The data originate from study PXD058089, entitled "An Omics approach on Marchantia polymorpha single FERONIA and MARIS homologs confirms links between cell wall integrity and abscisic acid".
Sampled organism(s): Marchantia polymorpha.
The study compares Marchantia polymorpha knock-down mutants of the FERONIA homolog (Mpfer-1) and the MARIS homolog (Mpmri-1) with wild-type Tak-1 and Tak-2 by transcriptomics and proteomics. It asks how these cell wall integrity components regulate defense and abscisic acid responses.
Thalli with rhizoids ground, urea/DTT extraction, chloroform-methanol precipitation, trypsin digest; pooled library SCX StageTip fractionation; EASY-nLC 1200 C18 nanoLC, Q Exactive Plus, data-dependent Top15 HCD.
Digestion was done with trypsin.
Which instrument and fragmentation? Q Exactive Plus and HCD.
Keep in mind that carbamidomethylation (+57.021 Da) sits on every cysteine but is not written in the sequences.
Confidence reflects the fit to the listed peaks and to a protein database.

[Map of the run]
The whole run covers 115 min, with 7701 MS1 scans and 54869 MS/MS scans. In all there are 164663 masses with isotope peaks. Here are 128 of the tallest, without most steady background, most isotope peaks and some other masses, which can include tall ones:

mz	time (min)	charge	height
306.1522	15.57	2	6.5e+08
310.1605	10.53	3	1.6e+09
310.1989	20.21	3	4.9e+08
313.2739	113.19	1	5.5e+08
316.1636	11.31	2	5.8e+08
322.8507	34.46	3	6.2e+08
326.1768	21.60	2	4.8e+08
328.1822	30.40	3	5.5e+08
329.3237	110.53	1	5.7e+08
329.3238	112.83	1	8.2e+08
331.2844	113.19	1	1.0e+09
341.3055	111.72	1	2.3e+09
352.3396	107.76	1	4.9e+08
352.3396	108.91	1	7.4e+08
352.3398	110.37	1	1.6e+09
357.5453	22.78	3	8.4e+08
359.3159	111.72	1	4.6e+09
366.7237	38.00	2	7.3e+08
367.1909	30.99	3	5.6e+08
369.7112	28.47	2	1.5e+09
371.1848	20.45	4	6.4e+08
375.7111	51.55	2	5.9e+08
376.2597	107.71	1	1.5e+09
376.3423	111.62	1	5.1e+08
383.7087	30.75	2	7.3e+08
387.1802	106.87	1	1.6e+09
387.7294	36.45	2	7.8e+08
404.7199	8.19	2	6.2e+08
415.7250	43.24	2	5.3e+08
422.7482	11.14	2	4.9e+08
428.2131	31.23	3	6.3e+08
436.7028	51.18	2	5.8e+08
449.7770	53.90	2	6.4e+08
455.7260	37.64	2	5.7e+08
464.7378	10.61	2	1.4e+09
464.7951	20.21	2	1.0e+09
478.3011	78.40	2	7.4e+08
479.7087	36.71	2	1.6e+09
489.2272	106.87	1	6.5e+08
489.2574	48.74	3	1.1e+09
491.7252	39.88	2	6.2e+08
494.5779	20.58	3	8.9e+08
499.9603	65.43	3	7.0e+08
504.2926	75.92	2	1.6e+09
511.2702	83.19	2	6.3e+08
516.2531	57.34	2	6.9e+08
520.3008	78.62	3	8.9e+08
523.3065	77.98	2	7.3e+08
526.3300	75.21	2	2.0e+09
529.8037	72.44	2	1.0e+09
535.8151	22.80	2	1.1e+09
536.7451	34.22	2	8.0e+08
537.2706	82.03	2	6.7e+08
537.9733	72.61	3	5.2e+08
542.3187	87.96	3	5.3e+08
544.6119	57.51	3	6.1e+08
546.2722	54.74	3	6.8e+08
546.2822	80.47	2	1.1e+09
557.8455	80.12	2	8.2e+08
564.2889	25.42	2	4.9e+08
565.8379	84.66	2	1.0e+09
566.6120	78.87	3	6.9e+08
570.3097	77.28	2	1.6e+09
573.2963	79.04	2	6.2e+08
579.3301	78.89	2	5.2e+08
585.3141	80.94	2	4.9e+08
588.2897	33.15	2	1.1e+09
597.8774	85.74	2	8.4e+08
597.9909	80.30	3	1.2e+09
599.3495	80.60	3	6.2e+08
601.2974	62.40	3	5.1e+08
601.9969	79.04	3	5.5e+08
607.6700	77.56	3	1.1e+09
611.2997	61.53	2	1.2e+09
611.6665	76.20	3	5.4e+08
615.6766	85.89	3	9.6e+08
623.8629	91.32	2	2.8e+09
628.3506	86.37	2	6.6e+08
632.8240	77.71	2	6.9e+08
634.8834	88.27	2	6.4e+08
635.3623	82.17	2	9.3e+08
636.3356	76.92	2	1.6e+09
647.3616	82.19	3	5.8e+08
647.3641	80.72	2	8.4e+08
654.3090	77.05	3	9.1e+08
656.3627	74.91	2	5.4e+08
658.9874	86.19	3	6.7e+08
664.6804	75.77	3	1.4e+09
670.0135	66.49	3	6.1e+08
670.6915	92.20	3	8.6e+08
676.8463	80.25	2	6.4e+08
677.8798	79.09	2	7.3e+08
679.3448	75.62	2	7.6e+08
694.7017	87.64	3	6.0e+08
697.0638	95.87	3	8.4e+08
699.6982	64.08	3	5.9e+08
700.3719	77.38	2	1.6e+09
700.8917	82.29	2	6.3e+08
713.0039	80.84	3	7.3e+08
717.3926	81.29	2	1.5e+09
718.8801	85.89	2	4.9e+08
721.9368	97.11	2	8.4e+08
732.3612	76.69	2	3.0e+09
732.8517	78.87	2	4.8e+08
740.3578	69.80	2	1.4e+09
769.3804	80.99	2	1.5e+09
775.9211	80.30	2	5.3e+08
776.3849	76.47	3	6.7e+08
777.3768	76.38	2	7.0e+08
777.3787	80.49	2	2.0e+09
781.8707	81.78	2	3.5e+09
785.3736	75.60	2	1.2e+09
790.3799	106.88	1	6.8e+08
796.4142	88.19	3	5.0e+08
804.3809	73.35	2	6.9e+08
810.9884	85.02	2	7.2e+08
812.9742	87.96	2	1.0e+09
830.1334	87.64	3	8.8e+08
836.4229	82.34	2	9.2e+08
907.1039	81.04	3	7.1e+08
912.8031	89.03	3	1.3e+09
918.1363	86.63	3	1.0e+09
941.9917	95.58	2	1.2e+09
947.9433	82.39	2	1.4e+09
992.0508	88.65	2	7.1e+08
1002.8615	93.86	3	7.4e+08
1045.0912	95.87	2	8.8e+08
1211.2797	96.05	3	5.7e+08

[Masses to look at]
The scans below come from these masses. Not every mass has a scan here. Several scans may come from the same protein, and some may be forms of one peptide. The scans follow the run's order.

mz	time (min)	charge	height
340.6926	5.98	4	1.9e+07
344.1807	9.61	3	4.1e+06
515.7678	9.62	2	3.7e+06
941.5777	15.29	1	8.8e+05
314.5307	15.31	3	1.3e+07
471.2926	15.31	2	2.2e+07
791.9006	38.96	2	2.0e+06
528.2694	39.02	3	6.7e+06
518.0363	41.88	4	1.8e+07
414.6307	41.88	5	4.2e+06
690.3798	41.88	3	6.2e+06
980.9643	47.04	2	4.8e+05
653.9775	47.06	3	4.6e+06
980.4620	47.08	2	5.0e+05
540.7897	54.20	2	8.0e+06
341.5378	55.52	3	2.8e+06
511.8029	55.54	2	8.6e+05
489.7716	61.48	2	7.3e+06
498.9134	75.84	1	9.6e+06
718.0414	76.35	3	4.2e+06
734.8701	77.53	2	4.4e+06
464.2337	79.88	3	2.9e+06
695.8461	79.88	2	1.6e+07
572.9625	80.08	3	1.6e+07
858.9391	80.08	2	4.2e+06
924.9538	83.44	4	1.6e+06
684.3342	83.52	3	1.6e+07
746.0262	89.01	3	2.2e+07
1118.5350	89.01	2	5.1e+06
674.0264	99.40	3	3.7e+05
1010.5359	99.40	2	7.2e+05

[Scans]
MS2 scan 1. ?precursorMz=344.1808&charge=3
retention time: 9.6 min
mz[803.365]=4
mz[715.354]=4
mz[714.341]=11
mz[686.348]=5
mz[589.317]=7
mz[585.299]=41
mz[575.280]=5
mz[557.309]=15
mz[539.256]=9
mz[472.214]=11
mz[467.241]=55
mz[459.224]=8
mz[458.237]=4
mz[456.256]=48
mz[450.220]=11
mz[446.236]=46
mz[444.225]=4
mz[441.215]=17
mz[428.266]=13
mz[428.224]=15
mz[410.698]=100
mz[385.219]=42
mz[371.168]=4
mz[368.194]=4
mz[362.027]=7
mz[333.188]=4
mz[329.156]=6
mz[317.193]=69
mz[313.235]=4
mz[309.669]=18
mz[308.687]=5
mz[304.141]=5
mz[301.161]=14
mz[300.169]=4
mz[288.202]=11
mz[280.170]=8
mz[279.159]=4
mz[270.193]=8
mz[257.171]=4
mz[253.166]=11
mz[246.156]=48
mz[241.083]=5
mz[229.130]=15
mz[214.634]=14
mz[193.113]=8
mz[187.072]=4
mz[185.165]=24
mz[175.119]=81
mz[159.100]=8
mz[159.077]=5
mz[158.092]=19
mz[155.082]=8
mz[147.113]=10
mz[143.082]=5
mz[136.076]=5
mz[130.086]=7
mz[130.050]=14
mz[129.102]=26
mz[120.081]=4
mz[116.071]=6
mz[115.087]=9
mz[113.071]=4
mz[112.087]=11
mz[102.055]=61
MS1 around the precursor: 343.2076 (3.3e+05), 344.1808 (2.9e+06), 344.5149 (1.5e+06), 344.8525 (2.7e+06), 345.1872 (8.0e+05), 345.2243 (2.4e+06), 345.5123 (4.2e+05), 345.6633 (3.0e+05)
Best candidate: IRDAEEAAR
Est. probability: 99%
From: UBX domain-containing protein (Mp_5g00200, A0AAF6BDC7)
Identified fragments:
102.055  immonium E
112.087  immonium R-NH3
115.087  internal AA-CO
143.082  internal AA
158.092  y1-NH3
159.077  internal DA-CO
159.100  y3^2+
175.119  y1
187.072  internal DA
193.113  b3^2+
229.130  y2-NH3
246.156  y2
253.166  b2-NH3
270.193  b2
300.169  y3-NH3
317.193  y3
368.194  b3-NH3
385.219  b3
428.224  y4-H2O
446.236  y4
450.220  y8-H2O^2+
456.256  b4
459.224  y8^2+
472.214  internal RDAE
575.280  y5
585.299  b5
686.348  a6
714.341  b6

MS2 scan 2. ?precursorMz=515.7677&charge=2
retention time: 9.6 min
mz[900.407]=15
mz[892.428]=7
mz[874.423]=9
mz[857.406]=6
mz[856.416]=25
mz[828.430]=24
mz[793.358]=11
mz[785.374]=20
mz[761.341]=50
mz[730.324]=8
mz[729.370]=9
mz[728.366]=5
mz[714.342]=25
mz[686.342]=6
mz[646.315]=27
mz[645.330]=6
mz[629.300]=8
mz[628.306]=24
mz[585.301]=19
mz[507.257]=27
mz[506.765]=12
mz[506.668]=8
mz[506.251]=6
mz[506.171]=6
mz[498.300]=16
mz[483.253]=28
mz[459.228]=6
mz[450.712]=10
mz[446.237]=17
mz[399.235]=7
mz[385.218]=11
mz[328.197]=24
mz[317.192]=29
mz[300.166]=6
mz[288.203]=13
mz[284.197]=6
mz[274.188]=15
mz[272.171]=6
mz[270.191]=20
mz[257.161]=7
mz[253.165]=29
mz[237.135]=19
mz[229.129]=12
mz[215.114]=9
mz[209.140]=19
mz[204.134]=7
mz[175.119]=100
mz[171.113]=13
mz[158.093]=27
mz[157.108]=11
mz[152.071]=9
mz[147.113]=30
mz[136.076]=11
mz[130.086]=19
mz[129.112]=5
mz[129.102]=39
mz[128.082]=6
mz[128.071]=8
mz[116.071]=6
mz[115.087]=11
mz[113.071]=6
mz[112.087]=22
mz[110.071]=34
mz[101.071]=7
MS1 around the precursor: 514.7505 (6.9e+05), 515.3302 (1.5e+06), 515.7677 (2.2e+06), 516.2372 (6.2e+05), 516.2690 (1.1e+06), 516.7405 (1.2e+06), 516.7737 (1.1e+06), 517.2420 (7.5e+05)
Same neutral mass as scan 1, in a different charge state and at about the same time. The peaks in common include scan 1's b2, b3, b5, b6, y1, y3, y4 and y8^2+.
Best candidate: IRDAEEAAR
Est. probability: 99%
From: UBX domain-containing protein (Mp_5g00200, A0AAF6BDC7)
Identified fragments:
112.087  immonium R-NH3
129.112  immonium R
157.108  y1-H2O
158.093  y1-NH3
175.119  y1
229.129  y2-NH3
253.165  b2-NH3
270.191  b2
300.166  y3-NH3
317.192  y3
385.218  b3
446.237  y4
450.712  y8-NH3^2+
459.228  y8^2+
506.765  precursor-H2O^2+
507.257  precursor-NH3^2+
585.301  b5
628.306  y6-H2O
646.315  y6
686.342  a6
714.342  b6
761.341  y7
785.374  b7
856.416  b8
900.407  y8-NH3

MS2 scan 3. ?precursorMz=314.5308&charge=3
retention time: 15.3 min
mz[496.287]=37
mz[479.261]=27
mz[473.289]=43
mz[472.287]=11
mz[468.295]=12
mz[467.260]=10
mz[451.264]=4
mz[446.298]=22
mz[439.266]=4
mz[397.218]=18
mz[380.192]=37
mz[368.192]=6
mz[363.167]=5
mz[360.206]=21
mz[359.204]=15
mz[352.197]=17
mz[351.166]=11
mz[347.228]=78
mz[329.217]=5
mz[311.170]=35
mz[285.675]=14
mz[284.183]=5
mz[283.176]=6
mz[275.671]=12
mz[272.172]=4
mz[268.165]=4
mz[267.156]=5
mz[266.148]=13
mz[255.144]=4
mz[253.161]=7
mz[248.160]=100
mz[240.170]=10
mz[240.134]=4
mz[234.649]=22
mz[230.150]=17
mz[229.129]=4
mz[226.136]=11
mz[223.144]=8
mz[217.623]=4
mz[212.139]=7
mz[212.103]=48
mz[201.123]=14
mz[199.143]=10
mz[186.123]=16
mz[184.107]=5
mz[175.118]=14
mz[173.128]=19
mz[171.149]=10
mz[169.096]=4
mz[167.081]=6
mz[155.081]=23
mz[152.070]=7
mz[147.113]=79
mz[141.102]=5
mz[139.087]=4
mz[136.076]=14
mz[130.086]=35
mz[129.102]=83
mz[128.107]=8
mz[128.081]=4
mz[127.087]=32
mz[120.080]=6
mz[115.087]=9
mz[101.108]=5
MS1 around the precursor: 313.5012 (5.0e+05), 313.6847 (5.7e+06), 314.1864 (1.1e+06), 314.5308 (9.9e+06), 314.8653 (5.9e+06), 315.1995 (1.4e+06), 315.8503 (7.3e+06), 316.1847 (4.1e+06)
Best candidate: GKPNVVVTK
Est. probability: 99%
From: Uncharacterized protein (AXG93_2912s1090, A0A176WFX6)
Identified fragments:
101.108  immonium K
129.102  y1-H2O
130.086  y1-NH3
147.113  y1
169.096  b2-NH3
171.149  internal VV-CO
173.128  internal VT-CO
184.107  internal PN-CO
186.123  b2
199.143  internal VV
201.123  internal VT
212.103  internal PN
230.150  y2-H2O
240.134  b5-NH3^2+
248.160  y2
266.148  b3-NH3
283.176  b3
311.170  internal PNV
329.217  y3-H2O
347.228  y3
380.192  b4-NH3
397.218  b4
439.266  internal KPNV
446.298  y4
468.295  a5
479.261  b5-NH3
496.287  b5

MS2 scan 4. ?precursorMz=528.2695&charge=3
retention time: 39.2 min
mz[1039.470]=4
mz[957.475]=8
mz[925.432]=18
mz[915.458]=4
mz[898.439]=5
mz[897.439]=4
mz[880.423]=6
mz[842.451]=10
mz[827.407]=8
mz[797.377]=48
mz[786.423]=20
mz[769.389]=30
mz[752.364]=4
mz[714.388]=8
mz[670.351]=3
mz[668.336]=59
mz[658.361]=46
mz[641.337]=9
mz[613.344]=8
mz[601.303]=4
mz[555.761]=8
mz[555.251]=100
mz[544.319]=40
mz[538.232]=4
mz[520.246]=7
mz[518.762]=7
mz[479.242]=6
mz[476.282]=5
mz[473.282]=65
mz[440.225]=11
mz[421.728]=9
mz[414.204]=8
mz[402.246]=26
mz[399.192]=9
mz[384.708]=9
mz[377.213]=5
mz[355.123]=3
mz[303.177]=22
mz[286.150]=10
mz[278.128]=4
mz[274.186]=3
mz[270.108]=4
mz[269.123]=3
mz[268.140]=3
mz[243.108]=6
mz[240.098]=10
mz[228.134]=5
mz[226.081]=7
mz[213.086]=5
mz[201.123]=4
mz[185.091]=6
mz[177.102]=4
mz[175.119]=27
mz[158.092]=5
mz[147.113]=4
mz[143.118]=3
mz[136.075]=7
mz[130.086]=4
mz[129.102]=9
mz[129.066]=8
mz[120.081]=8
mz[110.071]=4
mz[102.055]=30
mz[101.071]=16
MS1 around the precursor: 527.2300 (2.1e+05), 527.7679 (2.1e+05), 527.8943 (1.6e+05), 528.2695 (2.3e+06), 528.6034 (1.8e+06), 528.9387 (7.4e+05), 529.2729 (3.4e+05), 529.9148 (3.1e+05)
Best candidate: RGPEDLEQNAAVQR
Est. probability: 99%
From: N-acyl-L-amino-acid amidohydrolase (AXG93_369s1420, A0A176VSP2)
Identified fragments:
101.071  immonium Q
102.055  immonium E
158.092  y1-NH3
175.119  y1
228.134  internal VQ
243.108  internal QN
269.123  b5-H2O^2+
278.128  b5^2+
286.150  y2-NH3
303.177  y2
399.192  b7^2+
402.246  y3
440.225  b4
473.282  y4
520.246  b9^2+
544.319  y5
555.251  b5
555.761  b10^2+
641.337  y6-NH3
658.361  y6
668.336  b6
769.389  y7-NH3
786.423  y7
797.377  b7
897.439  a8
898.439  y8-NH3
915.458  y8
925.432  b8
1039.470  b9

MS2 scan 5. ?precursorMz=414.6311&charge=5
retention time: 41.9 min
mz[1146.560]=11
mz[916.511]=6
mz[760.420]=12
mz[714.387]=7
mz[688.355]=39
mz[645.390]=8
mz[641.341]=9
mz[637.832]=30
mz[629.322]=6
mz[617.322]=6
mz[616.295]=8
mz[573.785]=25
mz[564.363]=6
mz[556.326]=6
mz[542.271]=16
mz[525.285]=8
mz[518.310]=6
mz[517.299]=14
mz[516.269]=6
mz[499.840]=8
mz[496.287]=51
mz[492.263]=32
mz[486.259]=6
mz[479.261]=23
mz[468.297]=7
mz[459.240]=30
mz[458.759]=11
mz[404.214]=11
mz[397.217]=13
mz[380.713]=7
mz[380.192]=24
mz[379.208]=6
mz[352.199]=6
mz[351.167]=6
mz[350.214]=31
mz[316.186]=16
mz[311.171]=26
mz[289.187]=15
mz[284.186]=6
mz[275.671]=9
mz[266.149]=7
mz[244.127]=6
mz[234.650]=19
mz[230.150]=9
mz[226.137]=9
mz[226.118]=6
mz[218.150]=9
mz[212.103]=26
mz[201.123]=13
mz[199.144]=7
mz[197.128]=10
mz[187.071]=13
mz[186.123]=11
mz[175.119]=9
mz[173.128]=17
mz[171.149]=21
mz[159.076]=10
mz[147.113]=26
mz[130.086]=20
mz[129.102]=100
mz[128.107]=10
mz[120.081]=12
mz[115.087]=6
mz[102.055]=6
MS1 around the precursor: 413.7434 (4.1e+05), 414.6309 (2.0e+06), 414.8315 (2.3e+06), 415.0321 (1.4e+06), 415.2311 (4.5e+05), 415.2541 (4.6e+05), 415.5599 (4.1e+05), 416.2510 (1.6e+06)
Relative to scan 3, the neutral mass is about 1127.55 Da heavier. The peaks in common include that scan's b2, b4, b5 and y1.
Best candidate: GKPNVVVTKDDGVDKLDAAK
Est. probability: 99%
From: Uncharacterized protein (AXG93_2912s1090, A0A176WFX6)
Identified fragments:
129.102  y1-H2O
130.086  y1-NH3
147.113  y1
159.076  internal DA-CO
171.149  internal VV-CO
186.123  b2
187.071  internal DA
199.144  internal VV
201.123  y2-NH3
212.103  internal PN
218.150  y2
230.150  internal TK
244.127  internal KD
266.149  b3-NH3
289.187  y3
311.171  internal PNV
379.208  b4-H2O
380.192  b4-NH3
380.713  y7^2+
397.217  b4
404.214  y4
458.759  y9^2+
459.240  y13^3+
479.261  b5-NH3
492.263  y14^3+
496.287  b5
516.269  y10^2+
517.299  y5
525.285  y15^3+
573.785  y11^2+
629.322  y12-NH3^2+
637.832  y12^2+
645.390  y6
688.355  y13^2+
760.420  y7
916.511  y9
1146.560  y11

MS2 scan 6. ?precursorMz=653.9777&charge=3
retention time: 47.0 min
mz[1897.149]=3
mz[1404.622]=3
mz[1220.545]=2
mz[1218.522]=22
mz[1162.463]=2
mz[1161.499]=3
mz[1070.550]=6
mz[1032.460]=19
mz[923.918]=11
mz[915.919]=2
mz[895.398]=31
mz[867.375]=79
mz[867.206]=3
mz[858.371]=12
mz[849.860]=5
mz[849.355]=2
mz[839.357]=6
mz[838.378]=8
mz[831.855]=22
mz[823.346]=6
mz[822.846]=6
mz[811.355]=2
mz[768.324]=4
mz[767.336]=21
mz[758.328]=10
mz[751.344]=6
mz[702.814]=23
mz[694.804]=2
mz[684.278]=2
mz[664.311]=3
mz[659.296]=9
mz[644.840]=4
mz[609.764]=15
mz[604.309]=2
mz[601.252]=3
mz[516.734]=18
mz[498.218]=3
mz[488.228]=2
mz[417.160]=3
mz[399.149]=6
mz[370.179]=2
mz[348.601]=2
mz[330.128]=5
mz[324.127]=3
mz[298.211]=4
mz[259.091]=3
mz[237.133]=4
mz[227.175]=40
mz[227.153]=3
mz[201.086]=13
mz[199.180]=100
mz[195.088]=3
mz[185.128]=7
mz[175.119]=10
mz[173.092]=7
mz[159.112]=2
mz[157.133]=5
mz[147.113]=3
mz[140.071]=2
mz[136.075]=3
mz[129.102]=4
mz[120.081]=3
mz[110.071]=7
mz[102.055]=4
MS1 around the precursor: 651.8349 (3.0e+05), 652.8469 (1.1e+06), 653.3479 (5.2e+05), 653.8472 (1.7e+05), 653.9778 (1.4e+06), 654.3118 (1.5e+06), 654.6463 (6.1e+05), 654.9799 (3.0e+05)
Best candidate: LLAEESVGEHGSSNNNFR
Est. probability: 99%
From: Glycosyltransferase (AXG93_3104s1150, A0A176WR83)
Identified fragments:
102.055  immonium E
110.071  immonium H
120.081  immonium F
157.133  internal LA-CO
173.092  internal AE-CO
175.119  y1
185.128  internal LA
195.088  internal HG
199.180  a2
201.086  internal AE
227.175  b2
259.091  internal EE
298.211  b3
324.127  internal GEH
330.128  internal AEE
417.160  internal AEES
516.734  y9^2+
601.252  y11-NH3^2+
609.764  y11^2+
659.296  y12^2+
664.311  y5
702.814  y13^2+
751.344  y6
758.328  y14-H2O^2+
767.336  y14^2+
811.355  b16-NH3^2+
822.846  y15-H2O^2+
823.346  y15-NH3^2+
831.855  y15^2+
838.378  y7
858.371  y16-H2O^2+
867.375  y16^2+
895.398  y8
923.918  y17^2+
1032.460  y9
1161.499  y10
1218.522  y11
1404.622  y13

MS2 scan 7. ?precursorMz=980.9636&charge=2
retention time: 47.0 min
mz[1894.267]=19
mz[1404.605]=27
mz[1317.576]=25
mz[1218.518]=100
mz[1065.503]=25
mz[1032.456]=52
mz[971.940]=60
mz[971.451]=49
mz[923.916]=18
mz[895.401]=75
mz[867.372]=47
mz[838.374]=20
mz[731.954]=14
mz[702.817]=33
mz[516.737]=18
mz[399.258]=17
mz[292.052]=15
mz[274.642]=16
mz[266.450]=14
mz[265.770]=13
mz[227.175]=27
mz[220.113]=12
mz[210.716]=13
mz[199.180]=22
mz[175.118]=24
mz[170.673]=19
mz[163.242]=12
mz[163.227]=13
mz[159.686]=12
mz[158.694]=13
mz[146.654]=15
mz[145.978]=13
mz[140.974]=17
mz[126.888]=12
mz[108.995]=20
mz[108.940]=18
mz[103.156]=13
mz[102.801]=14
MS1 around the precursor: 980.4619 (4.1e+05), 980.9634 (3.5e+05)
Best candidate: LLAEESVGEHGSSNNNFR via the M+1 peak
Est. probability: 99%
From: Glycosyltransferase (AXG93_3104s1150, A0A176WR83)
Identified fragments:
175.118  y1
199.180  a2
227.175  b2
516.737  y9^2+
702.817  y13^2+
838.374  y7
867.372  y16^2+
895.401  y8
923.916  y17^2+
971.451  precursor-H2O^2+
971.940  precursor-NH3^2+
1032.456  y9
1065.503  b10
1218.518  y11
1317.576  y12
1404.605  y13

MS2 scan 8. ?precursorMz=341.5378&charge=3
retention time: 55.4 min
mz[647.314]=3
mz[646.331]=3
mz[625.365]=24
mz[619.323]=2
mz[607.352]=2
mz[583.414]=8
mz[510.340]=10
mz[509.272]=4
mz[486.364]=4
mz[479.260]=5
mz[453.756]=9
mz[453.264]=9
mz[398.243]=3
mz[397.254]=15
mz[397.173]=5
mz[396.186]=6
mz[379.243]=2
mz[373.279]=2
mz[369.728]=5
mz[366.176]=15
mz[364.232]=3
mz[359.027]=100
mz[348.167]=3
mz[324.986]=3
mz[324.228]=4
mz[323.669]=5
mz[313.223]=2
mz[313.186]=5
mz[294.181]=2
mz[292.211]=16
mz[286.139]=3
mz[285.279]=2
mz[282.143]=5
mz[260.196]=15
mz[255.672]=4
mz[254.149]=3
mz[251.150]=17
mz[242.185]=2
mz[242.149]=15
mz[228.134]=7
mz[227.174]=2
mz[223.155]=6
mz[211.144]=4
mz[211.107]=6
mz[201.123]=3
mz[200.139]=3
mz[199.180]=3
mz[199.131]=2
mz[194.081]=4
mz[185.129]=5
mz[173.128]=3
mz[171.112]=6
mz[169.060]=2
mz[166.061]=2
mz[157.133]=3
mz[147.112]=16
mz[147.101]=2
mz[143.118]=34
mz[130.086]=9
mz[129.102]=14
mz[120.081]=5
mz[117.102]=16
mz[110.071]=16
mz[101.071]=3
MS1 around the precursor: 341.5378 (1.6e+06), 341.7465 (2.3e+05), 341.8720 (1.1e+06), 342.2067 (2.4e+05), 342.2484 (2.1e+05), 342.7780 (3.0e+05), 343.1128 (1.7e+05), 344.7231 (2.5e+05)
Best candidate: VQGLDIHLK
Est. probability: 99%
From: Glycosyltransferase (AXG93_3104s1150, A0A176WR83)
Identified fragments:
101.071  immonium Q
110.071  immonium H
129.102  y1-H2O
130.086  y1-NH3
147.112  y1
199.131  y3^2+
200.139  a2
211.107  b2-NH3
228.134  b2
242.185  y2-H2O
255.672  y4^2+
260.196  y2
286.139  internal GLD
313.186  y5^2+
364.232  internal IHL
366.176  internal DIH
369.728  y6^2+
379.243  y3-H2O
397.254  y3
398.243  b4
453.264  y8-H2O^2+
453.756  y8-NH3^2+
479.260  internal LDIH
510.340  y4
607.352  y5-H2O
625.365  y5

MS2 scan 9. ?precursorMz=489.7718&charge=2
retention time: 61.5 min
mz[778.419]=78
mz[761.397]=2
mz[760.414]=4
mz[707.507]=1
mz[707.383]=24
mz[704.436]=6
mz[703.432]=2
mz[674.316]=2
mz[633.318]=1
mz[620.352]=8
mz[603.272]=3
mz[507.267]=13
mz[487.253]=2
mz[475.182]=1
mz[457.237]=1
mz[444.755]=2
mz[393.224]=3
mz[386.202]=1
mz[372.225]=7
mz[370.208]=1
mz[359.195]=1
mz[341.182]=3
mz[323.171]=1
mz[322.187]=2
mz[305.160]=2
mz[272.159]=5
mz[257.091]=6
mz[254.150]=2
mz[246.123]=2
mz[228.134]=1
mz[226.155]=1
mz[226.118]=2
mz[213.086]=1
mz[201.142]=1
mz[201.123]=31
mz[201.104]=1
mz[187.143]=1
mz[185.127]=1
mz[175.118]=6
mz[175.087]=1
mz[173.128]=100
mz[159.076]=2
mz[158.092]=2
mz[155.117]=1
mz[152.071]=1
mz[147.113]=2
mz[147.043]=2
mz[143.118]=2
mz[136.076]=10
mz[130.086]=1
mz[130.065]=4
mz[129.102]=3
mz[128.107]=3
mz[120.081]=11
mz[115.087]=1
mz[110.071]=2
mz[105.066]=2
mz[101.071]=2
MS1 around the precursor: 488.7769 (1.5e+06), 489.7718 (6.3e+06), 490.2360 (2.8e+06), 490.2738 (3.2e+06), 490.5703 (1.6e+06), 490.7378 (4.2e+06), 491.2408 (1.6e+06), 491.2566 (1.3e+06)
Best candidate: SIASINAFR
Est. probability: 99%
From: N-acyl-L-amino-acid amidohydrolase (AXG93_369s1420, A0A176VSP2)
Identified fragments:
120.081  immonium F
158.092  y1-NH3
159.076  internal AS
173.128  a2
175.118  y1
185.127  internal IA
201.123  b2
228.134  internal IN
254.150  b3-H2O
272.159  b3
305.160  y2-NH3
322.187  y2
341.182  b4-H2O
359.195  b4
386.202  internal ASIN
393.224  y3
507.267  y4
620.352  y5
707.383  y6
760.414  y7-H2O
761.397  y7-NH3
778.419  y7

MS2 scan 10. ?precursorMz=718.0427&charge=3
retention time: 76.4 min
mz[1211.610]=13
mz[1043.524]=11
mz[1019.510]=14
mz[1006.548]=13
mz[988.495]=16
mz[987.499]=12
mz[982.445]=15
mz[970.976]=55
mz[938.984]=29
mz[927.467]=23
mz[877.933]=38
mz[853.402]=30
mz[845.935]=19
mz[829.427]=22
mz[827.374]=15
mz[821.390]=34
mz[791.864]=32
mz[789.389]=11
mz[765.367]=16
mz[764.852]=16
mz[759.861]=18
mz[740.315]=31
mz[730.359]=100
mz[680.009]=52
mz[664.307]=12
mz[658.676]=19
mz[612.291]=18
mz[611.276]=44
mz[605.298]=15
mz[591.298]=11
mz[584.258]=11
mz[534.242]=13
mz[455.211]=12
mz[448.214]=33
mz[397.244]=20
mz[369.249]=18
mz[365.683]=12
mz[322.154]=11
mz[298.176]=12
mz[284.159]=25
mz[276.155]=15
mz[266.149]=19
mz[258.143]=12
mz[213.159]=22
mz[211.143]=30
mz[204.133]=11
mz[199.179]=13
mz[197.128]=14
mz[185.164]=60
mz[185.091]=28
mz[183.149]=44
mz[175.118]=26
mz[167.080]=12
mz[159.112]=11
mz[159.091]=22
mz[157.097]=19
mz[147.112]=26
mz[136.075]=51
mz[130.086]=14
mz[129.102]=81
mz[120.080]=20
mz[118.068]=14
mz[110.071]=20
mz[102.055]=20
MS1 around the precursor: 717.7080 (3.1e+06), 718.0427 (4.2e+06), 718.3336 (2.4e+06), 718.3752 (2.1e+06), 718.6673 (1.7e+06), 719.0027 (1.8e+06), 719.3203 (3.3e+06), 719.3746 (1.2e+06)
Best candidate: LPSVILNSHM[+15.9949]DVVPVEEEK via the M+1 peak
Est. probability: 95%
From: N-acyl-L-amino-acid amidohydrolase (AXG93_369s1420, A0A176VSP2)
Identified fragments:
102.055  immonium E
110.071  immonium H
129.102  y1-H2O
130.086  y1-NH3
147.112  y1
183.149  a2
211.143  b2
258.143  y2-H2O
266.149  internal PSV-H2O
276.155  y2
284.159  internal PSV
298.176  b3
365.683  y6^2+
369.249  a4
397.244  b4
455.211  internal PVEE
534.242  y4
584.258  internal PVEEE
664.307  y11^2+
680.009  y18^3+
730.359  y6
764.852  y13^2+
789.389  y14-CH4SO^2+
821.390  y14^2+
829.427  y7
845.935  y15-CH4SO^2+
877.933  y15^2+
927.467  y16^2+
938.984  y17-CH4SO^2+
970.976  y17^2+
1019.510  y18^2+
1043.524  y9

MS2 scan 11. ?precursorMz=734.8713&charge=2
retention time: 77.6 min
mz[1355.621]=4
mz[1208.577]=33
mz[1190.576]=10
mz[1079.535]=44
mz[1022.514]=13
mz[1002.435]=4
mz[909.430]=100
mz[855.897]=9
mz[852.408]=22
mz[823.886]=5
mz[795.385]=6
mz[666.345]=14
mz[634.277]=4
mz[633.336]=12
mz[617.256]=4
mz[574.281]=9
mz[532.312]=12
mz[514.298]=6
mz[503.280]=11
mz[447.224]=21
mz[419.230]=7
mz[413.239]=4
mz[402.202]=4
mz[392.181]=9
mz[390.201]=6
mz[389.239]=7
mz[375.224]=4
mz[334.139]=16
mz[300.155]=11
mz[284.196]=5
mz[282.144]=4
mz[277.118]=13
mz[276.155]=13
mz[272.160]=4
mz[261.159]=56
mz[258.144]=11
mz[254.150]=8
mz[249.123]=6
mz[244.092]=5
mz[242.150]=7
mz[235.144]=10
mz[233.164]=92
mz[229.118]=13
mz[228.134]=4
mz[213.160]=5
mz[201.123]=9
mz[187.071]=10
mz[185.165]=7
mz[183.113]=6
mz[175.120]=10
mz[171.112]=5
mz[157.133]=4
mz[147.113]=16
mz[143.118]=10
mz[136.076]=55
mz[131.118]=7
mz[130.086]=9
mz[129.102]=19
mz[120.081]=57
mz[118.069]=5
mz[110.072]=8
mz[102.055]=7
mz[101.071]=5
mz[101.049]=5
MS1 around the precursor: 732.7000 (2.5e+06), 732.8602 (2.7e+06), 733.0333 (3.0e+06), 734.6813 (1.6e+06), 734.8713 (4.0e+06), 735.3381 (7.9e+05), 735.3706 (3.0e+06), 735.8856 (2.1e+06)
Best candidate: LFEGIGGEYNIEK
Est. probability: 99%
From: AB hydrolase-1 domain-containing protein (Mp_7g04290, A0AAF6BW13)
Identified fragments:
102.055  immonium E
120.081  immonium F
129.102  y1-H2O
130.086  y1-NH3
136.076  immonium Y
143.118  internal GI-CO
147.113  y1
171.112  internal GI
187.071  internal EG
228.134  internal NI
233.164  a2
244.092  internal GGE
249.123  internal FE-CO
258.144  y2-H2O
261.159  b2
276.155  y2
277.118  internal FE
282.144  internal EGI-H2O
300.155  internal EGI
334.139  internal FEG
389.239  y3
390.201  b3
419.230  a4
447.224  b4
503.280  y4
666.345  y5
795.385  y6
852.408  y7
909.430  y8
1022.514  y9
1079.535  y10
1190.576  y11-H2O
1208.577  y11

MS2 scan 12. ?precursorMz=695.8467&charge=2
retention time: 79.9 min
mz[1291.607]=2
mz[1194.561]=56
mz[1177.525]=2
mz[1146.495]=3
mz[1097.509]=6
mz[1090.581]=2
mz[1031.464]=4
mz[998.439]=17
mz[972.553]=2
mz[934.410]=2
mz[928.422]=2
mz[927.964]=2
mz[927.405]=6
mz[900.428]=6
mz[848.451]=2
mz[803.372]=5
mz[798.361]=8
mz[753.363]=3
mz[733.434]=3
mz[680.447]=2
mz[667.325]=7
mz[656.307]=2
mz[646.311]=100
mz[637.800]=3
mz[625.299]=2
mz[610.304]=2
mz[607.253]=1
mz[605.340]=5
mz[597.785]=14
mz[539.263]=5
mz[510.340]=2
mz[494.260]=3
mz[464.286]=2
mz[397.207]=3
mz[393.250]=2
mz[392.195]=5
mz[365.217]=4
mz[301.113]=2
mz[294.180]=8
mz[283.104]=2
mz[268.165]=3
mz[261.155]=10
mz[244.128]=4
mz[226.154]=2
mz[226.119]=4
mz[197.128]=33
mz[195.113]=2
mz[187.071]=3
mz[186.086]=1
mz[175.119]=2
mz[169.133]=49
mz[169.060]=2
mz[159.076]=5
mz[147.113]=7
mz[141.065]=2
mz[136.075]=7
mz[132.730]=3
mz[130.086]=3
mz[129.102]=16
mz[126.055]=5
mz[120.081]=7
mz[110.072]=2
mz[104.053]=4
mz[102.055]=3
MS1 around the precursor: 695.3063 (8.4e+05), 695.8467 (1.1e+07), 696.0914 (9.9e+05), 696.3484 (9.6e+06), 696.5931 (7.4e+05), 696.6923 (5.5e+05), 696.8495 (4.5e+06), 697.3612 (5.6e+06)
Best candidate: VPPVAEMGAFMNK
Est. probability: 99%
From: N-acyl-L-amino-acid amidohydrolase (AXG93_369s1420, A0A176VSP2)
Identified fragments:
102.055  immonium E
104.053  immonium M
120.081  immonium F
129.102  y1-H2O
130.086  y1-NH3
147.113  y1
169.133  a2
195.113  internal PP
197.128  b2
244.128  y2-NH3
261.155  y2
268.165  internal PVA
294.180  b3
365.217  internal PPVA
392.195  y3
393.250  b4
397.207  internal PVAE
464.286  b5
494.260  internal PPVAE
539.263  y4
597.785  y11^2+
610.304  y5
625.299  internal PPVAEM
637.800  y12-NH3^2+
646.311  y12^2+
667.325  y6
798.361  y7
927.405  y8
998.439  y9
1097.509  y10
1177.525  y11-NH3
1194.561  y11
1291.607  y12

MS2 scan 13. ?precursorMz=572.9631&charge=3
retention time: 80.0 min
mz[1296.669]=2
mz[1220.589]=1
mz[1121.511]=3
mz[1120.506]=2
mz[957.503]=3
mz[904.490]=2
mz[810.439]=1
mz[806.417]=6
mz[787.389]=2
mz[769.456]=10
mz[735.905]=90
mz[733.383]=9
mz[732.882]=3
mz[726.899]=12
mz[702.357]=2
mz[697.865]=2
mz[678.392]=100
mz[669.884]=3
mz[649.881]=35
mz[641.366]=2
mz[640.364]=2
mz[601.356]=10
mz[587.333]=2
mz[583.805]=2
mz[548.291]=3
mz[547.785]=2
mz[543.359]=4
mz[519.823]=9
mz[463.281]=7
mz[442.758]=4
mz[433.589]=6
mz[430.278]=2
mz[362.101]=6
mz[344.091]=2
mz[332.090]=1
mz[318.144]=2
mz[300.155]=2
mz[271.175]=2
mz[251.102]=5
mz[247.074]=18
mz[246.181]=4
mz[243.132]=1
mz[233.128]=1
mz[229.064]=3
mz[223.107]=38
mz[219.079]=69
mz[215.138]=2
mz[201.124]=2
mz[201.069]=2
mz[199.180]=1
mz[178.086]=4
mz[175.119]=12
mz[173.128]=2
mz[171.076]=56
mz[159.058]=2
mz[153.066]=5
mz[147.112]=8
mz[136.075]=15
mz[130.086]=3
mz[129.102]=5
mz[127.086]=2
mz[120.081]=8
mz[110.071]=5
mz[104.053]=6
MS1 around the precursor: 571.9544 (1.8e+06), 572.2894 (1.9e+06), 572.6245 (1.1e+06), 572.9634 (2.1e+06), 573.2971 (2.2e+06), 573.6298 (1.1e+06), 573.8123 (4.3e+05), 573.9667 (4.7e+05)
Best candidate: DMDGPYLRPEIAALR
Est. probability: 99%
From: UBX domain-containing protein (Mp_5g00200, A0AAF6BDC7)
Identified fragments:
104.053  immonium M
136.075  immonium Y
175.119  y1
215.138  internal EI-CO
219.079  a2
229.064  b2-H2O
243.132  internal EI
247.074  b2
271.175  y2-NH3
318.144  internal GPY
344.091  b3-H2O
362.101  b3
430.278  y4
463.281  y8^2+
519.823  y9^2+
543.359  y5
601.356  y10^2+
641.366  y11-NH3^2+
649.881  y11^2+
669.884  y12-NH3^2+
678.392  y12^2+
726.899  y13-H2O^2+
735.905  y13^2+
769.456  y7

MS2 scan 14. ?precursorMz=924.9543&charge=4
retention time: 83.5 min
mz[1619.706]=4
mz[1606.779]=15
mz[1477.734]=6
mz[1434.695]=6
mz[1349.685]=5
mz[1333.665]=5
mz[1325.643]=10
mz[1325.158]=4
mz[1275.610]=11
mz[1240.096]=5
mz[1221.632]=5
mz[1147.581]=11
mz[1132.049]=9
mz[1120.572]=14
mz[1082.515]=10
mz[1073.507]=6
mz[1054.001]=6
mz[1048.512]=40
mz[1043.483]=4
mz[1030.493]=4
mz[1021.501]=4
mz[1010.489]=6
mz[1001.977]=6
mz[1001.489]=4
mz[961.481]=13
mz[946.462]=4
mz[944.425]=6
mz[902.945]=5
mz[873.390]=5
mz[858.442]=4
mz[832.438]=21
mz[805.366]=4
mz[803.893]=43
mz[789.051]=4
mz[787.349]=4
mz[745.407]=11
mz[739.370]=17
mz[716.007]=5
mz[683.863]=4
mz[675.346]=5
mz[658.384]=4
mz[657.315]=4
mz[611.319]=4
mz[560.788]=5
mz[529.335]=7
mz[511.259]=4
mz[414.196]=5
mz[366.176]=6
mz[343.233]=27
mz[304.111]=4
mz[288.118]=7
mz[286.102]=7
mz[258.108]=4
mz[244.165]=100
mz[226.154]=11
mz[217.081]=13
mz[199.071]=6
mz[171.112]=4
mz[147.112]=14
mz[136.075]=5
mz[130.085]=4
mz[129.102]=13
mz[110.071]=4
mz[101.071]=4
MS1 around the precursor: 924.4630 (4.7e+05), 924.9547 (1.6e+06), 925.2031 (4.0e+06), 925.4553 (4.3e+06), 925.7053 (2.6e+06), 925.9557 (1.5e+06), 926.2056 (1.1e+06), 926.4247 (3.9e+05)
Best candidate: DLHLLEHYVTQQEPTSQSGVTDAVSESSESVVPK
Est. probability: 99%
From: UBX domain-containing protein (Mp_5g00200, A0AAF6BDC7)
Identified fragments:
101.071  immonium Q
110.071  immonium H
129.102  y1-H2O
130.085  y1-NH3
136.075  immonium Y
147.112  y1
171.112  internal AV
199.071  internal TD-H2O
217.081  internal TD
226.154  y2-H2O
244.165  y2
258.108  internal QE
286.102  internal SES-H2O
288.118  internal TDA
304.111  internal SES
343.233  y3
366.176  b3
414.196  internal PTSQ
511.259  b8^2+
529.335  y5
560.788  b9^2+
611.319  b10^2+
658.384  y6
675.346  b11^2+
739.370  b12^2+
745.407  y7
803.893  b13^2+
832.438  y8
858.442  b7
902.945  b15^2+
946.462  b16^2+
961.481  y9
1001.489  b17-H2O^2+
1001.977  b17-NH3^2+
1010.489  b17^2+
1021.501  b8
1030.493  y10-H2O
1048.512  y10
1054.001  b18^2+
1073.507  y30^3+
1082.515  b19^2+
1120.572  b9
1132.049  b20^2+
1147.581  y11
1221.632  b10
1240.096  b22^2+
1275.610  b23^2+
1325.158  b24^2+
1333.665  y13
1349.685  b11
1434.695  y14
1477.734  b12
1606.779  b13
1619.706  b30-NH3^2+

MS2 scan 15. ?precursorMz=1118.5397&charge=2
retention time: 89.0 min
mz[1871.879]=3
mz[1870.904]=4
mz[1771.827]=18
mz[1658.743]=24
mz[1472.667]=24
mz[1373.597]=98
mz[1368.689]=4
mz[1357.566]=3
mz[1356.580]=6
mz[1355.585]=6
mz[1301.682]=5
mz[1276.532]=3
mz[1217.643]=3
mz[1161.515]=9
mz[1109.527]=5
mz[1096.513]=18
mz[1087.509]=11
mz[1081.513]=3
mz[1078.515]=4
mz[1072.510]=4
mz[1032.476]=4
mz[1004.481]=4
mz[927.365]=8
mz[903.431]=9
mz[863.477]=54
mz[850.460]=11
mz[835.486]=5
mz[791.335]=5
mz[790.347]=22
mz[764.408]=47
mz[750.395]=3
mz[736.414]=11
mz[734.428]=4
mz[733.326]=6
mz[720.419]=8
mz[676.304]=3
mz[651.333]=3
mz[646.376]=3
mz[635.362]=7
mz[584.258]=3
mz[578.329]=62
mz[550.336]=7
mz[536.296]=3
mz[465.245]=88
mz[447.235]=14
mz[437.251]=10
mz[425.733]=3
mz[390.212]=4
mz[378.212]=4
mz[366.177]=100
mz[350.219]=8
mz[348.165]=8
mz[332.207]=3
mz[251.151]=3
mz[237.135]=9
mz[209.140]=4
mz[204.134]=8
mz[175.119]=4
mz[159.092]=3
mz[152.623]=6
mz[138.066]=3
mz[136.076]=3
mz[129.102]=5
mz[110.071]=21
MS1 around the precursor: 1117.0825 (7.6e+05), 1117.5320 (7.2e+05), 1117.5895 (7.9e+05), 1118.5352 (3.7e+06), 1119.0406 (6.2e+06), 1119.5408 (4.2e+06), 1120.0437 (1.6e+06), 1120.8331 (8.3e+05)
Best candidate: DLHVLWVPDEEIGGNDGWGK
Est. probability: 99%
From: N-acyl-L-amino-acid amidohydrolase (AXG93_369s1420, A0A176VSP2)
Identified fragments:
110.071  immonium H
129.102  y1-H2O
159.092  immonium W
204.134  y2
209.140  internal HV-CO
237.135  internal HV
251.151  internal LH
348.165  b3-H2O
350.219  internal LHV
366.177  b3
390.212  y3
437.251  a4
447.235  y4
465.245  b4
536.296  internal HVLW
550.336  a5
578.329  b5
584.258  internal PDEEI
676.304  y6
733.326  y7
736.414  a6
764.408  b6
790.347  y8
835.486  a7
863.477  b7
903.431  y9
1004.481  y18^2+
1032.476  y10
1109.527  precursor-H2O^2+
1161.515  y11
1276.532  y12
1355.585  y13-H2O
1356.580  y13-NH3
1373.597  y13
1472.667  y14
1658.743  y15
1771.827  y16
1870.904  y17

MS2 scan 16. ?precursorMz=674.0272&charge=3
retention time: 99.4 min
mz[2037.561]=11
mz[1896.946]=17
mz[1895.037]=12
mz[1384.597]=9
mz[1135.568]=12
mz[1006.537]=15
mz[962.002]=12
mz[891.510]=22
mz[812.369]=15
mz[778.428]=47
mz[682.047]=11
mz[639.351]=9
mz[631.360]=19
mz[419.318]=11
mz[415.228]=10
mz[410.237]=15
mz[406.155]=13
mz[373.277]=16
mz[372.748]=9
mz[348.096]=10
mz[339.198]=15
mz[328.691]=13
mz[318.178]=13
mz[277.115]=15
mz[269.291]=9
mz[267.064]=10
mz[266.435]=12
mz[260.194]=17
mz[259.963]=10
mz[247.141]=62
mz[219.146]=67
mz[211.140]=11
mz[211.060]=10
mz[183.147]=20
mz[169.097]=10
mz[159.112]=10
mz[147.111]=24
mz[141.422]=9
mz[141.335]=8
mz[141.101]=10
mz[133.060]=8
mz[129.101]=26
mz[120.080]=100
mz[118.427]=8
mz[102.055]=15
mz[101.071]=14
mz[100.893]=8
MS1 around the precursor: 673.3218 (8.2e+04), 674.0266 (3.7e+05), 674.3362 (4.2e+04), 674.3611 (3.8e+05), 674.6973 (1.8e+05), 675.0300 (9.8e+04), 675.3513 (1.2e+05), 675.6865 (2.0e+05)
Best candidate: FVAPIQQTEDIFEEILK
Est. probability: 99%
From: Glycosyltransferase (AXG93_3104s1150, A0A176WR83)
Identified fragments:
101.071  immonium Q
102.055  immonium E
120.080  immonium F
129.101  y1-H2O
141.101  internal AP-CO
147.111  y1
169.097  internal AP
183.147  internal PI-CO
211.140  internal PI
219.146  a2
247.141  b2
260.194  y2
277.115  internal FE
318.178  b3
339.198  internal PIQ
373.277  y3
406.155  internal FEE
410.237  internal APIQ
415.228  b4
631.360  y5
778.428  y6
891.510  y7
1006.537  y8
1135.568  y9

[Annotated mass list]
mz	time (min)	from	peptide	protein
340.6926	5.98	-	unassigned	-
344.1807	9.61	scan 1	IRDAEEAAR	UBX domain-containing protein (A0AAF6BDC7)
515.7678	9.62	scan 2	IRDAEEAAR	UBX domain-containing protein (A0AAF6BDC7)
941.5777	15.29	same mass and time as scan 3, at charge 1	GKPNVVVTK	Uncharacterized protein (A0A176WFX6)
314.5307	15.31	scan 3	GKPNVVVTK	Uncharacterized protein (A0A176WFX6)
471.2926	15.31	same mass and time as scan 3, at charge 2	GKPNVVVTK	Uncharacterized protein (A0A176WFX6)
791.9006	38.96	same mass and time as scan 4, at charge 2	RGPEDLEQNAAVQR	N-acyl-L-amino-acid amidohydrolase (A0A176VSP2)
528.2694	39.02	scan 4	RGPEDLEQNAAVQR	N-acyl-L-amino-acid amidohydrolase (A0A176VSP2)
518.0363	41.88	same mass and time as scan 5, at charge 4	GKPNVVVTKDDGVDKLDAAK	Uncharacterized protein (A0A176WFX6)
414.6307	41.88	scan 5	GKPNVVVTKDDGVDKLDAAK	Uncharacterized protein (A0A176WFX6)
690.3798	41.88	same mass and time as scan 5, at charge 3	GKPNVVVTKDDGVDKLDAAK	Uncharacterized protein (A0A176WFX6)
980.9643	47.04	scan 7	LLAEESVGEHGSSNNNFR via the M+1 peak	Glycosyltransferase (A0A176WR83)
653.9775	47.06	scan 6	LLAEESVGEHGSSNNNFR	Glycosyltransferase (A0A176WR83)
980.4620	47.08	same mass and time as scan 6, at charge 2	LLAEESVGEHGSSNNNFR	Glycosyltransferase (A0A176WR83)
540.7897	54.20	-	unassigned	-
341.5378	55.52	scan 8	VQGLDIHLK	Glycosyltransferase (A0A176WR83)
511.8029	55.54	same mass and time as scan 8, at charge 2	VQGLDIHLK	Glycosyltransferase (A0A176WR83)
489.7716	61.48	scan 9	SIASINAFR	N-acyl-L-amino-acid amidohydrolase (A0A176VSP2)
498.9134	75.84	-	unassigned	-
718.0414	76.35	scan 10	LPSVILNSHM[+15.9949]DVVPVEEEK via the M+1 peak	N-acyl-L-amino-acid amidohydrolase (A0A176VSP2)
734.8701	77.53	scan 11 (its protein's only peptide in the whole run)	LFEGIGGEYNIEK	AB hydrolase-1 domain-containing protein (A0AAF6BW13) (rests on one peptide)
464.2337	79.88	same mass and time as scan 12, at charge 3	VPPVAEMGAFMNK	N-acyl-L-amino-acid amidohydrolase (A0A176VSP2)
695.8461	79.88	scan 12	VPPVAEMGAFMNK	N-acyl-L-amino-acid amidohydrolase (A0A176VSP2)
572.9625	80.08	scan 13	DMDGPYLRPEIAALR	UBX domain-containing protein (A0AAF6BDC7)
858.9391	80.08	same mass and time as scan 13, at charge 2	DMDGPYLRPEIAALR	UBX domain-containing protein (A0AAF6BDC7)
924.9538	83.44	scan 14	DLHLLEHYVTQQEPTSQSGVTDAVSESSESVVPK	UBX domain-containing protein (A0AAF6BDC7)
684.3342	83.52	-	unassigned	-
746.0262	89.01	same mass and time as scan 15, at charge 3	DLHVLWVPDEEIGGNDGWGK	N-acyl-L-amino-acid amidohydrolase (A0A176VSP2)
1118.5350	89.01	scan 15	DLHVLWVPDEEIGGNDGWGK	N-acyl-L-amino-acid amidohydrolase (A0A176VSP2)
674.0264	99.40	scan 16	FVAPIQQTEDIFEEILK	Glycosyltransferase (A0A176WR83)
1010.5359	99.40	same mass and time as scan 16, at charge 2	FVAPIQQTEDIFEEILK	Glycosyltransferase (A0A176WR83)

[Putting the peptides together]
- Scans 1, 2, 13 and 14: 3 peptides of UBX domain-containing protein (Mp_5g00200, A0AAF6BDC7). These scans cover residues 118-126 and 211-259 of its 276 residues.
- Scans 3 and 5: 2 peptides of Uncharacterized protein (AXG93_2912s1090, A0A176WFX6). These scans cover residues 259-278 of its 451 residues.
- Scans 4, 9, 10, 12 and 15: 5 peptides of N-acyl-L-amino-acid amidohydrolase (AXG93_369s1420, A0A176VSP2). These scans cover residues 28-41, 99-117, 165-184, 249-257 and 309-321 of its 456 residues.
- Scans 6, 7, 8 and 16: 3 peptides of Glycosyltransferase (AXG93_3104s1150, A0A176WR83). These scans cover residues 160-168, 187-203 and 565-582 of its 599 residues.